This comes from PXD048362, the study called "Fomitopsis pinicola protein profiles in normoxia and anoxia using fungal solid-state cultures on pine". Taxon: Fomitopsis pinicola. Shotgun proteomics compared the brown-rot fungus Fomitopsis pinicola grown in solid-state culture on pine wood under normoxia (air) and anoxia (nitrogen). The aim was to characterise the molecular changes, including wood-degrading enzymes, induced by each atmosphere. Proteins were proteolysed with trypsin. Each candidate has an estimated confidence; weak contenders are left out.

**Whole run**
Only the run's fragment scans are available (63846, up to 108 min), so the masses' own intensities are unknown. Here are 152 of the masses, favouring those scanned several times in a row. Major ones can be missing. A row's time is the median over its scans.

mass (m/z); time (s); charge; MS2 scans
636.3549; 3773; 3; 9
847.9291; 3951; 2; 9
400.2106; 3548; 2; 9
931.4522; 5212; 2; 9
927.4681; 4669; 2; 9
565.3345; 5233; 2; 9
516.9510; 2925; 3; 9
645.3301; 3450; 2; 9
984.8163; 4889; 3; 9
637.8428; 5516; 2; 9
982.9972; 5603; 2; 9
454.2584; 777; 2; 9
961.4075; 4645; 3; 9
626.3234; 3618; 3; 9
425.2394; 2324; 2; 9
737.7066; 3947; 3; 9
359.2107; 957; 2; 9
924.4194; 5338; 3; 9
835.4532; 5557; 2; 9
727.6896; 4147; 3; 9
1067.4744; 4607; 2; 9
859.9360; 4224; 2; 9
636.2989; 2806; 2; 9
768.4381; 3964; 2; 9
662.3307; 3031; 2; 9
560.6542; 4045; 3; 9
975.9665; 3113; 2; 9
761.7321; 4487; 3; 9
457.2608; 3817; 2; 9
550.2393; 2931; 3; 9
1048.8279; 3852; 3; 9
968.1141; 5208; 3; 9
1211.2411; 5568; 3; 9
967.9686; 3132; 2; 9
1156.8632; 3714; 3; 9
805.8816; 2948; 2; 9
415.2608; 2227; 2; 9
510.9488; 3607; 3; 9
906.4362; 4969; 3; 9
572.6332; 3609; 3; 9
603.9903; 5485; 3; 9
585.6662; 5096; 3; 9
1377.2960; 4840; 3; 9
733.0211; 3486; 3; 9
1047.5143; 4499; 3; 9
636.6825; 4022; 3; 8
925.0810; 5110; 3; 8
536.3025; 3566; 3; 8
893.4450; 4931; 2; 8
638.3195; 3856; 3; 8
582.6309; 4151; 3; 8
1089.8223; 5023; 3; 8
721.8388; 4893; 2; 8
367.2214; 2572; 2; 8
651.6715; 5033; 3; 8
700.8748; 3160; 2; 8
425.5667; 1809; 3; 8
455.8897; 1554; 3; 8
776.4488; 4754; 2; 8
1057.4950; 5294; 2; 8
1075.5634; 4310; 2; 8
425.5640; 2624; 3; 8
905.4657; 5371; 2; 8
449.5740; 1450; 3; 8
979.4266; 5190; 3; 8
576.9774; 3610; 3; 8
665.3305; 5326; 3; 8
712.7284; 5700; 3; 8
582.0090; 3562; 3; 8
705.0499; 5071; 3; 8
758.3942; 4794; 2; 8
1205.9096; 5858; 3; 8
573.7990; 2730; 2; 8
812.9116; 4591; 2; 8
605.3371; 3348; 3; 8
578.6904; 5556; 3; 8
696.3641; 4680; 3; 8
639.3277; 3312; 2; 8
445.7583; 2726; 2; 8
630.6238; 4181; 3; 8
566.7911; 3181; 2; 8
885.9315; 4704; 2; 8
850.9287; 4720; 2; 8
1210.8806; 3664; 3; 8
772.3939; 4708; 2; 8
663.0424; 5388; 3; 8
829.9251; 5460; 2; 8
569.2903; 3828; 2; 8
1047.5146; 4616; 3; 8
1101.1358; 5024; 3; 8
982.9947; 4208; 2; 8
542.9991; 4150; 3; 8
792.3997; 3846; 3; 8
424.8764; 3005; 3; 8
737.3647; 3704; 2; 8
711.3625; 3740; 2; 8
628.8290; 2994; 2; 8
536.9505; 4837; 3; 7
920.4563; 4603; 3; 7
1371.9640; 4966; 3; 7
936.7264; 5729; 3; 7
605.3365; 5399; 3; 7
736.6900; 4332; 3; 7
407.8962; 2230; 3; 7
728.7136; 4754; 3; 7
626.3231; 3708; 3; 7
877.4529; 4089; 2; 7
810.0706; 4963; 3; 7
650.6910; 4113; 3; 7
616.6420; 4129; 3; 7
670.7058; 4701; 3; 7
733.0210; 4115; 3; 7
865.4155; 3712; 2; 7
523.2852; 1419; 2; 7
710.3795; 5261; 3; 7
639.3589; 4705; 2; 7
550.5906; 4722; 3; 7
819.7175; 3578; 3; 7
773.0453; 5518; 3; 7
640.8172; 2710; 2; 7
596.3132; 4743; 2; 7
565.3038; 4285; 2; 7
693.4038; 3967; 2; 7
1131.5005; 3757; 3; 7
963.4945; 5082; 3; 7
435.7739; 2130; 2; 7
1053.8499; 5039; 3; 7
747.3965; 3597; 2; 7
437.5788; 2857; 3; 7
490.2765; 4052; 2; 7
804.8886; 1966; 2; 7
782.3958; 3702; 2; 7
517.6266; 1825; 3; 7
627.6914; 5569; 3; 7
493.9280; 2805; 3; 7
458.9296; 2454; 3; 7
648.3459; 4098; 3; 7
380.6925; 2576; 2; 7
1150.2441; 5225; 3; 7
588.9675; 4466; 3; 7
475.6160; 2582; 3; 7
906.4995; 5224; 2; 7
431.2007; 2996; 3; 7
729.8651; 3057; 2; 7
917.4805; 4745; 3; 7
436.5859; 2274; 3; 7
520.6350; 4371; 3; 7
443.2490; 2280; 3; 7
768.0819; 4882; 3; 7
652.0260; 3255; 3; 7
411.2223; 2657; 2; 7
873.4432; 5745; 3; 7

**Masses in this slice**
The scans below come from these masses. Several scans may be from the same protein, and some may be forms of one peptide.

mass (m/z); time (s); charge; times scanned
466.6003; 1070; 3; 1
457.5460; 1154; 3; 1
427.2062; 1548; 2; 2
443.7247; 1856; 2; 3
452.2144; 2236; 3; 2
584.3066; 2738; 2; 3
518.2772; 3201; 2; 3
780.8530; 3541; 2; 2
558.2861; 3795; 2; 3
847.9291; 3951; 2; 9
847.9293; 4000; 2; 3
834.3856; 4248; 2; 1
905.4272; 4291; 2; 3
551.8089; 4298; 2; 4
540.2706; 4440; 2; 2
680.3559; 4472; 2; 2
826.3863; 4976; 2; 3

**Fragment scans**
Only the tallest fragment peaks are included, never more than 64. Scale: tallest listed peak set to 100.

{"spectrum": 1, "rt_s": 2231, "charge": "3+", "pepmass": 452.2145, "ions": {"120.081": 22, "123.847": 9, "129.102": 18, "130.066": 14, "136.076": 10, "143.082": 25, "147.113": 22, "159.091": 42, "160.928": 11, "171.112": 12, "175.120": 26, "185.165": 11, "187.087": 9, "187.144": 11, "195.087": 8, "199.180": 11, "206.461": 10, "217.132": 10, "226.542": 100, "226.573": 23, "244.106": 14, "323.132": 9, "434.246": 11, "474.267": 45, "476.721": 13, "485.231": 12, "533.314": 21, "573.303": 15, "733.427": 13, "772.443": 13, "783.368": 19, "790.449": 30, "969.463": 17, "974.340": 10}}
What it could be:
#1 AAGWWGHDPTTR: very likely
Source protein: Kynureninase (BNA5, S8EM43, Fomitopsis schrenkii)
Identified fragments:
- 143.08: b2
- 159.09: W immonium
- 175.12: y1
- 474.27: y4
- 476.72: y8-17^2
- 485.23: y8^2
- 783.37: y7
- 969.46: y8

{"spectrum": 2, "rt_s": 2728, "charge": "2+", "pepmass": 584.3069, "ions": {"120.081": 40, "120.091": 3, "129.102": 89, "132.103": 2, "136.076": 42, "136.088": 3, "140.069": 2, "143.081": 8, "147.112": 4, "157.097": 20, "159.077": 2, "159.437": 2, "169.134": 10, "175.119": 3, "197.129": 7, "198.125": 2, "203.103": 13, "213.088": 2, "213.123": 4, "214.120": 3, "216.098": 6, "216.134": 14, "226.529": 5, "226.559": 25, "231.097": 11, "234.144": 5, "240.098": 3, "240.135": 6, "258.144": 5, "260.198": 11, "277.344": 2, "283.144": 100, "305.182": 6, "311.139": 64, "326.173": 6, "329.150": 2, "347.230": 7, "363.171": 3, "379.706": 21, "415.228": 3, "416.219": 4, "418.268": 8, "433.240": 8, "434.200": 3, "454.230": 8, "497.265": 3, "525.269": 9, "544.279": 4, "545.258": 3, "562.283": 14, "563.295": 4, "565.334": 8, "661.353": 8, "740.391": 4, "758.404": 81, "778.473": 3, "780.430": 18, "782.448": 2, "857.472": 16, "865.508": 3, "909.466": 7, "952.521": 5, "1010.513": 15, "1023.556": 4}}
What it could be:
#1 FYVPVEQASK: near certain
Source protein: Kynureninase (BNA5, S8EM43, Fomitopsis schrenkii)
Identified fragments:
- 120.08: F immonium
- 129.10: y1-18
- 136.08: Y immonium
- 147.11: y1
- 159.08: internal AS
- 169.13: internal VP-28
- 197.13: internal VP
- 216.13: y2-18
- 234.14: y2
- 283.14: a2
- 305.18: y3
- 311.14: b2
- 326.17: internal PVE
- 379.71: y7^2
- 415.23: y4-18
- 433.24: y4
- 454.23: internal PVEQ
- 525.27: internal PVEQA
- 545.26: y5-17
- 562.28: y5
- 661.35: y6
- 740.39: y7-18
- 758.40: y7
- 857.47: y8
Likely interfering peptide: GVTESQFASKL, 2+, precursor 583.81. Ions: y1 132.10, b2 157.10, b3 258.14, y2 260.20, y3 347.23, y4 418.27, y5 565.33, y7 780.43, y8 909.47, y9 1010.51

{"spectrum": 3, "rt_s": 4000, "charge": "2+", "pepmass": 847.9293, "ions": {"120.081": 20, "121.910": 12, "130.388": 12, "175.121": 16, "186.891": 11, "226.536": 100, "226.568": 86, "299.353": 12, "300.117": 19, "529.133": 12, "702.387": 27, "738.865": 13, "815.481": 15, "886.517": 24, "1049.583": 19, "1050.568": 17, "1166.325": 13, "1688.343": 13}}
What it could be:
#1 AFPSDQYAIATQVAGR: very likely
Source protein: Kynureninase (BNA5, S8EM43, Fomitopsis schrenkii)
Identified fragments:
- 120.08: F immonium
- 175.12: y1
- 702.39: y7
- 815.48: y8
- 886.52: y9
- 1049.58: y10

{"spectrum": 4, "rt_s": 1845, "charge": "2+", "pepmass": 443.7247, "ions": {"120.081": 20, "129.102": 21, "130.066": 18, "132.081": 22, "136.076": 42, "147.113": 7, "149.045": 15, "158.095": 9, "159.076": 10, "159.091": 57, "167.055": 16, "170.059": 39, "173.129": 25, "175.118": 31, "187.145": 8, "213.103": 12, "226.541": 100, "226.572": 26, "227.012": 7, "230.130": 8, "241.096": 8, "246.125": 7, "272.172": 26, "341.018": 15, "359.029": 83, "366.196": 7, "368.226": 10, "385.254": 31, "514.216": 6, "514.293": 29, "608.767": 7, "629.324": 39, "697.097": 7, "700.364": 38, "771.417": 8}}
What it could be:
#1 WADEPIR: near certain
Source protein: Kynureninase (BNA5, S8EM43, Fomitopsis schrenkii)
Identified fragments:
- 158.10: y1-17
- 159.09: W immonium
- 175.12: y1
- 230.13: a2
- 368.23: y3-17
- 385.25: y3
- 514.29: y4
- 629.32: y5
- 700.36: y6

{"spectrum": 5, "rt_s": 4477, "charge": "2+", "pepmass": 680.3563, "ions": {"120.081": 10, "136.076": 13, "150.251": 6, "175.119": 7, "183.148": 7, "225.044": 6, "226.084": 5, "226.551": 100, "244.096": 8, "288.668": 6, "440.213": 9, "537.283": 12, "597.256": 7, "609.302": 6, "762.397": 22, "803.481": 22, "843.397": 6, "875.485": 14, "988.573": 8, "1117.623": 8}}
What it could be:
#1 AGNEILPQWGFK: very likely
Source protein: Dolichyl-phosphate-mannose--protein mannosyltransferase (FOMPIDRAFT_71065, S8DQ55, Fomitopsis schrenkii)
Identified fragments:
- 120.08: F immonium
- 226.08: b3-17
- 537.28: y4
- 762.40: y6
- 875.49: y7
- 988.57: y8
- 1117.62: y9

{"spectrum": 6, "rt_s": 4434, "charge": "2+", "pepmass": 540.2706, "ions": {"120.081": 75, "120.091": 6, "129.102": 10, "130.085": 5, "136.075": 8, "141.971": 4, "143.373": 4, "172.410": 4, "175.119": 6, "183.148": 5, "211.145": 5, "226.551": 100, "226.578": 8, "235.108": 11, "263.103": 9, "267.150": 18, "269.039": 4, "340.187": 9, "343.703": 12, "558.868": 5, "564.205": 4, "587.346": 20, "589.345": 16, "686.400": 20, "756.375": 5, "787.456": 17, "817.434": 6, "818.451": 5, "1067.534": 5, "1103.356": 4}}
What it could be:
#1 FDMPPVFAR: near certain
Source protein: Kynureninase (BNA5, S8EM43, Fomitopsis schrenkii)
Identified fragments:
- 120.08: F immonium
- 175.12: y1
- 235.11: a2
- 263.10: b2
- 343.70: y6^2
- 589.35: y5
- 686.40: y6
- 817.43: y7

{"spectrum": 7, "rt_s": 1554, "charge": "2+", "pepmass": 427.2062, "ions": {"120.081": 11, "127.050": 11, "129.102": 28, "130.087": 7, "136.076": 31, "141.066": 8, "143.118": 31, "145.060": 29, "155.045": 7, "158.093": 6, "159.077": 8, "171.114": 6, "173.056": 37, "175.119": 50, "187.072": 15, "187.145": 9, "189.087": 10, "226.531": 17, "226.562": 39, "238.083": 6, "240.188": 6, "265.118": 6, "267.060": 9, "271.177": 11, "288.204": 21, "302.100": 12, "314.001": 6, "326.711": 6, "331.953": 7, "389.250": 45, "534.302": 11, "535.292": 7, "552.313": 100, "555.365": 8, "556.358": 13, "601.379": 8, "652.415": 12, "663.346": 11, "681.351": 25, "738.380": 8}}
What it could be:
#1 DGEYTLR: near certain
Source protein: Kynureninase (BNA5, S8EM43, Fomitopsis schrenkii)
Identified fragments:
- 136.08: Y immonium
- 145.06: a2
- 155.05: b2-18
- 158.09: y1-17
- 159.08: internal GE-28
- 173.06: b2
- 175.12: y1
- 187.07: internal GE
- 265.12: internal YT
- 271.18: y2-17
- 288.20: y2
- 302.10: b3
- 389.25: y3
- 534.30: y4-18
- 535.29: y4-17
- 552.31: y4
- 663.35: y5-18
- 681.35: y5
- 738.38: y6

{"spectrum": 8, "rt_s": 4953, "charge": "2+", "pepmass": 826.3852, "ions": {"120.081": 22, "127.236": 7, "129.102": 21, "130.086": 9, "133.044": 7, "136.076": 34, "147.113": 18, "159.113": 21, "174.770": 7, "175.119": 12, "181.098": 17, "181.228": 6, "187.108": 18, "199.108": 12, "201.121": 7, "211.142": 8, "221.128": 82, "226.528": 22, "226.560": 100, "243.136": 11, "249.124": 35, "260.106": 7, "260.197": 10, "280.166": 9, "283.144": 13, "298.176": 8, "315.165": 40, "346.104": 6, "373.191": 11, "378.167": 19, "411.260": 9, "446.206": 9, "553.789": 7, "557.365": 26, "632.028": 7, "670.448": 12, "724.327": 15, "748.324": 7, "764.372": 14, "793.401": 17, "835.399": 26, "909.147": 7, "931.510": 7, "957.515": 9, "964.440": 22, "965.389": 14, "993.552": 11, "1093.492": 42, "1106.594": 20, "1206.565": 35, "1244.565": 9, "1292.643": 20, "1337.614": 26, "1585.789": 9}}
What it could be:
#1 SVQMLEEAMETVER: near certain
Source protein: Kynureninase (BNA5, S8EM43, Fomitopsis schrenkii)
Identified fragments:
- 159.11: a2
- 175.12: y1
- 187.11: b2
- 315.17: b3
- 373.19: internal QML
- 446.21: b4
- 724.33: y12-18^2
- 764.37: y6
- 835.40: y7
- 964.44: y8
- 1093.49: y9
- 1206.57: y10
- 1337.61: y11

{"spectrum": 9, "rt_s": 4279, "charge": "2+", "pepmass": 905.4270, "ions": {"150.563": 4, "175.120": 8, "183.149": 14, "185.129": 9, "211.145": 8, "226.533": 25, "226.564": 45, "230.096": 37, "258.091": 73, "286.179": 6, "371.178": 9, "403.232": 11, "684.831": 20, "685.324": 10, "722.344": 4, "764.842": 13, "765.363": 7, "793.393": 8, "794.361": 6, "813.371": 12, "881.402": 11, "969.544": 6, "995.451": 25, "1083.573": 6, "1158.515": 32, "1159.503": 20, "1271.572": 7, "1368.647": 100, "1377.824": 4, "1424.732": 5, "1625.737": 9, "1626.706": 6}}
What it could be:
#1 IAPC[Carbamidomethyl]PLYNSFEDVER: likely
#2 LAPC[Carbamidomethyl]PLYNSFEDVER: long shot
Source protein: Kynureninase (BNA5, S8EM43, Fomitopsis schrenkii)
Identified fragments for the first candidate:
- 175.12: y1
- 183.15: internal PL-28
- 185.13: b2
- 211.15: internal PL
- 230.10: internal PC[Carbamidomethyl]-28
- 258.09: internal PC[Carbamidomethyl]
- 371.18: internal C[Carbamidomethyl]PL
- 403.23: y3
- 684.83: y11^2
- 764.84: y12^2
- 794.36: y6
- 813.37: y13^2
- 881.40: y7
- 995.45: y8
- 1158.52: y9
- 1368.65: y11
- 1625.74: y13

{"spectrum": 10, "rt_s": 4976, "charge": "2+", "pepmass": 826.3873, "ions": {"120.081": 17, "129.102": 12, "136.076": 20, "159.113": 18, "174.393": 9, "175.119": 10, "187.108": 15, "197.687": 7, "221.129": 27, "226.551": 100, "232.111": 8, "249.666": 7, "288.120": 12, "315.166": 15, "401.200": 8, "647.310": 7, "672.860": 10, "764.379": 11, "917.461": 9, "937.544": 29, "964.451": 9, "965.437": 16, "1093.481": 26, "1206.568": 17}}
The same precursor as scan 8 and at about the same time. Shared peaks include scan 8's b2, b3, y1, y9 and y10.
What it could be:
#1 SVQMLEEAMETVER: very likely
Source protein: Kynureninase (BNA5, S8EM43, Fomitopsis schrenkii)
Identified fragments:
- 159.11: a2
- 175.12: y1
- 187.11: b2
- 315.17: b3
- 1093.48: y9
- 1206.57: y10

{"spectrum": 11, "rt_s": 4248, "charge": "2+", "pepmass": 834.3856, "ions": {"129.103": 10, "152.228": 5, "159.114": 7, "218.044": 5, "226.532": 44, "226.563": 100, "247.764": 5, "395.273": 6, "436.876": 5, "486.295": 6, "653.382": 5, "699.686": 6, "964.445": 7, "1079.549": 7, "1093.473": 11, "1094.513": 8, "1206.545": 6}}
Relative to scan 8, this peptide measures about 16.00 Da heavier. Recurring here: that scan's y8, y9 and y10.
What it could be:
#1 SVQM[Oxidation]LEEAMETVER: toss-up
Source protein: Kynureninase (BNA5, S8EM43, Fomitopsis schrenkii), if the peptide is right
Identified fragments:
- 159.11: a2
- 964.45: y8
- 1093.47: y9
- 1206.55: y10

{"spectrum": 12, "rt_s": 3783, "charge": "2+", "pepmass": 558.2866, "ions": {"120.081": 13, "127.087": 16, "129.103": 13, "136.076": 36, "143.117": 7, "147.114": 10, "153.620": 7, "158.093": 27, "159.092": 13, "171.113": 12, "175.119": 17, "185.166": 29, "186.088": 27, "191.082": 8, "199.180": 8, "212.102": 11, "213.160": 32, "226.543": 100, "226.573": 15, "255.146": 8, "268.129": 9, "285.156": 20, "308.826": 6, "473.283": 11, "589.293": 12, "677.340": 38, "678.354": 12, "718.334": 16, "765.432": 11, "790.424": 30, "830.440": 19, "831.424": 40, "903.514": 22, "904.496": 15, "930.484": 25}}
What it could be:
#1 NAVIEMWPR: near certain
Source protein: Kynureninase (BNA5, S8EM43, Fomitopsis schrenkii)
Identified fragments:
- 158.09: a2
- 159.09: W immonium
- 175.12: y1
- 186.09: b2
- 255.15: y2-17
- 268.13: b3-17
- 285.16: b3
- 589.29: y4
- 718.33: y5
- 831.42: y6
- 930.48: y7

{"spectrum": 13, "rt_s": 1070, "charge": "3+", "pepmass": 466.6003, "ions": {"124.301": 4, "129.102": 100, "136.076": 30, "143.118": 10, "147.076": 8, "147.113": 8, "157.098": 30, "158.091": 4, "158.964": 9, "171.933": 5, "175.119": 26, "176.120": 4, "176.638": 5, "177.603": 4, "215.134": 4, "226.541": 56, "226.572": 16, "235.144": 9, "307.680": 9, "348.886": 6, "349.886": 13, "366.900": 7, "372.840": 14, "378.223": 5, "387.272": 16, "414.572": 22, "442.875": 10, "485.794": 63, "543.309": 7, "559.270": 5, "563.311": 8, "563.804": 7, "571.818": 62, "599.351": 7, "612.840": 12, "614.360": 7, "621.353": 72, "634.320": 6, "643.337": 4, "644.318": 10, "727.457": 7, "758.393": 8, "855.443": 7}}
What it could be:
#1 GVVGDSRKPDVIR: near certain
Source protein: Kynureninase (BNA5, S8EM43, Fomitopsis schrenkii)
Identified fragments:
- 129.10: a2
- 157.10: b2
- 158.09: y1-17
- 175.12: y1
- 176.12: y1+i
- 387.27: y3
- 414.57: y11^3
- 485.79: y8^2
- 543.31: y9^2
- 563.31: y10-17^2
- 571.82: y10^2
- 599.35: y5
- 612.84: y11-17^2
- 621.35: y11^2

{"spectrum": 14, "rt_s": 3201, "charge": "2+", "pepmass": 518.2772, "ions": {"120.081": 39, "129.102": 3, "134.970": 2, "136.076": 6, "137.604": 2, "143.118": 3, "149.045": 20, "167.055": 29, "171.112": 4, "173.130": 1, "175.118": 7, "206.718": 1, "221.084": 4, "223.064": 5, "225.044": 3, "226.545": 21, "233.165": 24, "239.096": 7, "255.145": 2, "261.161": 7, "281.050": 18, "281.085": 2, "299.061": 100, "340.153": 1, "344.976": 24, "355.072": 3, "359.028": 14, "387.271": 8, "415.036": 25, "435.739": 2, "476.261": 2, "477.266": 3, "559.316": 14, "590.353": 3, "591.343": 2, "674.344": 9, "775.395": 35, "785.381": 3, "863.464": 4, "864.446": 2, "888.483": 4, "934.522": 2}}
What it could be:
#1 FLTDGDVIR: near certain
Source protein: Dolichyl-phosphate-mannose--protein mannosyltransferase (FOMPIDRAFT_71065, S8DQ55, Fomitopsis schrenkii)
Identified fragments:
- 120.08: F immonium
- 175.12: y1
- 233.17: a2
- 261.16: b2
- 387.27: y3
- 435.74: y8-18^2
- 559.32: y5
- 674.34: y6
- 775.40: y7
- 888.48: y8

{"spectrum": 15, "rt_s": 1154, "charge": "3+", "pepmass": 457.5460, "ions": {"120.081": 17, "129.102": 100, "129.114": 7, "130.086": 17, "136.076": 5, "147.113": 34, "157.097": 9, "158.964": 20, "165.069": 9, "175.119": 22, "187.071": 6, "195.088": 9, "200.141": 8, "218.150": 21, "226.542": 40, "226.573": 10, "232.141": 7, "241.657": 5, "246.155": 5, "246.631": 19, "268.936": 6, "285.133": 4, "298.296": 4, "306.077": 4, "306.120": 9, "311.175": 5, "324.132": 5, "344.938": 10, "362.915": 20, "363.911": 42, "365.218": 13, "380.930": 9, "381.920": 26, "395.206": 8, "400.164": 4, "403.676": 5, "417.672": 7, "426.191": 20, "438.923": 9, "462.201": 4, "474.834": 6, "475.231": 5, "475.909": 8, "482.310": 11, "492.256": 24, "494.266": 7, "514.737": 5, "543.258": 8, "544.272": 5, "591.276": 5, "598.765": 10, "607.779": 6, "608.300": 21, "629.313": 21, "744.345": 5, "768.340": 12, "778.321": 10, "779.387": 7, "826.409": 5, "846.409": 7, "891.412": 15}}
What it could be:
#1 GVEGHFDHPYGR: near certain
Source protein: Kynureninase (BNA5, S8EM43, Fomitopsis schrenkii)
Identified fragments:
- 120.08: F immonium
- 129.10: a2
- 129.11: R immonium
- 136.08: Y immonium
- 157.10: b2
- 175.12: y1
- 232.14: y2
- 246.63: y4^2
- 306.12: internal EGH-18
- 324.13: internal EGH
- 395.21: y3
- 400.16: internal HFD
- 462.20: b5-18
- 475.23: y4-17
- 492.26: y4
- 514.74: y8^2
- 543.26: y9^2
- 598.77: b11^2
- 607.78: y10^2
- 629.31: y5
- 744.35: y6
- 891.41: y7

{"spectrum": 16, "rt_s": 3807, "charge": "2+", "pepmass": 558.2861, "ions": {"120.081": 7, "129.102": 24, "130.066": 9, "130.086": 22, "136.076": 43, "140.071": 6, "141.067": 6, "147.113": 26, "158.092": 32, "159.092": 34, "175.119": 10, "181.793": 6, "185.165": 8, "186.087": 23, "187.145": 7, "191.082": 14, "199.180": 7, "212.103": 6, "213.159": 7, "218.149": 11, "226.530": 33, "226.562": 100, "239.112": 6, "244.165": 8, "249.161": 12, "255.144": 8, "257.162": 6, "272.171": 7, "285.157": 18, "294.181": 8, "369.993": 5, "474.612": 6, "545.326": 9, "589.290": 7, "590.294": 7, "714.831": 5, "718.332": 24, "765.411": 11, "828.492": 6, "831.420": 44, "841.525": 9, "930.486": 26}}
The same precursor as scan 12 and at about the same time. The peaks in common include scan 12's b2, b3, y1, y4, y5, y6 and y7.
What it could be:
#1 NAVIEMWPR: near certain
Source protein: Kynureninase (BNA5, S8EM43, Fomitopsis schrenkii)
Identified fragments:
- 158.09: a2
- 159.09: W immonium
- 175.12: y1
- 186.09: b2
- 255.14: y2-17
- 257.16: a3
- 272.17: y2
- 285.16: b3
- 589.29: y4
- 718.33: y5
- 831.42: y6
- 930.49: y7

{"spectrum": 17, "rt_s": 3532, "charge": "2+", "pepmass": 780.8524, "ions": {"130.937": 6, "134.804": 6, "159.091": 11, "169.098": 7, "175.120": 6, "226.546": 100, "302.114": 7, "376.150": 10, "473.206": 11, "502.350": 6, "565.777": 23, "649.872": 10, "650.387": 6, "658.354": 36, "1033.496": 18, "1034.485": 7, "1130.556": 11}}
What it could be:
#1 WDEPPYDPEGSIR: very likely
Source protein: Dolichyl-phosphate-mannose--protein mannosyltransferase (FOMPIDRAFT_71065, S8DQ55, Fomitopsis schrenkii)
Identified fragments:
- 159.09: W immonium
- 175.12: y1
- 302.11: b2
- 376.15: internal PYD
- 473.21: internal PPYD
- 565.78: y10^2
- 658.35: y6
- 1033.50: y9
- 1130.56: y10

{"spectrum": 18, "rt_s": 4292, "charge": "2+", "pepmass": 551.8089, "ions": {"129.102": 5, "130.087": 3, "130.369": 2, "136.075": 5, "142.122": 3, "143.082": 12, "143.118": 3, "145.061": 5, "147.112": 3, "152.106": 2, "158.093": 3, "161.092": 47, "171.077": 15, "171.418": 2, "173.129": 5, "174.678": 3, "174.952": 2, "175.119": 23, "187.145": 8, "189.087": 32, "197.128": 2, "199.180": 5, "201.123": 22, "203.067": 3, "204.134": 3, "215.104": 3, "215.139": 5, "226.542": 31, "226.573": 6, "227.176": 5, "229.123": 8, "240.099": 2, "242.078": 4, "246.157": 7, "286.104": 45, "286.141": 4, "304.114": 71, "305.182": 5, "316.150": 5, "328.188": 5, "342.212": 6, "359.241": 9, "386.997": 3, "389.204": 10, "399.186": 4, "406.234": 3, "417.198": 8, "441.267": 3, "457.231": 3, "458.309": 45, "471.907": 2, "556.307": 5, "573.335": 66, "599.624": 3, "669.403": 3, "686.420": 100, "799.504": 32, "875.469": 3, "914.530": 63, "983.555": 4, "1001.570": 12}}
What it could be:
#1 TSDILDVIAR: near certain
Source protein: Kynureninase (BNA5, S8EM43, Fomitopsis schrenkii)
Identified fragments:
- 158.09: y1-17
- 161.09: a2
- 171.08: b2-18
- 175.12: y1
- 189.09: b2
- 199.18: internal IL-28
- 203.07: internal SD
- 215.10: internal DV
- 227.18: internal IL
- 246.16: y2
- 286.10: b3-18
- 304.11: b3
- 316.15: internal SDI
- 328.19: internal LDV
- 342.21: y3-17
- 359.24: y3
- 389.20: a4
- 399.19: b4-18
- 417.20: b4
- 441.27: internal ILDV
- 457.23: internal DILD
- 458.31: y4
- 556.31: y5-17
- 573.34: y5
- 686.42: y6
- 799.50: y7
- 914.53: y8
- 983.56: y9-18
- 1001.57: y9

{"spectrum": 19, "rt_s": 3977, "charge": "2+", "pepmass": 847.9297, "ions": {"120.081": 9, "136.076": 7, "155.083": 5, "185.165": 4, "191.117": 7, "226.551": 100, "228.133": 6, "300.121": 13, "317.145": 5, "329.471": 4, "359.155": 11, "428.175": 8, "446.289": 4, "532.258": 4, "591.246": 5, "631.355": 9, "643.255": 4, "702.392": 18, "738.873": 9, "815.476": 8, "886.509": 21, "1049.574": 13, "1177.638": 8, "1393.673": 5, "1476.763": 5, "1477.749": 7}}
The same precursor as scan 3 and at about the same time. Shared peaks include that scan's y7, y8, y9 and y10.
What it could be:
#1 AFPSDQYAIATQVAGR: very likely
Source protein: Kynureninase (BNA5, S8EM43, Fomitopsis schrenkii)
Identified fragments:
- 120.08: F immonium
- 136.08: Y immonium
- 191.12: a2
- 228.13: internal VAG
- 300.12: internal PSD
- 591.25: internal PSDQY
- 631.36: y6
- 702.39: y7
- 738.87: y14^2
- 815.48: y8
- 886.51: y9
- 1049.57: y10
- 1177.64: y11
- 1476.76: y14

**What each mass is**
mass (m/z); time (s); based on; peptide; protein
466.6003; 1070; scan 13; GVVGDSRKPDVIR; BNA5
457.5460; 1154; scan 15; GVEGHFDHPYGR; BNA5
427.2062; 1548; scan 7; DGEYTLR; BNA5
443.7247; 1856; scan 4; WADEPIR; BNA5
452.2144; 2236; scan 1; AAGWWGHDPTTR; BNA5
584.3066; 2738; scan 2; FYVPVEQASK; BNA5
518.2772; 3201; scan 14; FLTDGDVIR; Dolichyl-phosphate-mannose--protein mannosyltransferase (S8DQ55)
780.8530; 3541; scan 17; WDEPPYDPEGSIR; Dolichyl-phosphate-mannose--protein mannosyltransferase (S8DQ55)
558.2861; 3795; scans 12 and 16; NAVIEMWPR; BNA5
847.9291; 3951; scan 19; AFPSDQYAIATQVAGR; BNA5
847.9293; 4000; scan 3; AFPSDQYAIATQVAGR; BNA5
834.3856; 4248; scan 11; SVQM[Oxidation]LEEAMETVER (uncertain); BNA5, if the peptide is right
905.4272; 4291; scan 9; IAPC[Carbamidomethyl]PLYNSFEDVER (I or L uncertain); BNA5
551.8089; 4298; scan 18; TSDILDVIAR; BNA5
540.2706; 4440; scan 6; FDMPPVFAR; BNA5
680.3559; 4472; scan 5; AGNEILPQWGFK; Dolichyl-phosphate-mannose--protein mannosyltransferase (S8DQ55)
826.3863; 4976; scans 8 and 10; SVQMLEEAMETVER; BNA5

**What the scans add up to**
- Scans 1, 2, 3, 4, 6, 7, 8, 9, 10, 12, 13, 15, 16, 18 and 19: 12 peptides of Kynureninase (BNA5, S8EM43, Fomitopsis schrenkii). These scans cover residues 45-56, 113-128, 133-158, 242-269, 325-334 and 383-424 of its 431 residues. Scan 11 may belong here too.
- Scans 5, 14 and 17: 3 peptides of Dolichyl-phosphate-mannose--protein mannosyltransferase (FOMPIDRAFT_71065, S8DQ55, Fomitopsis schrenkii). These scans cover residues 458-479 and 559-570 of its 816 residues.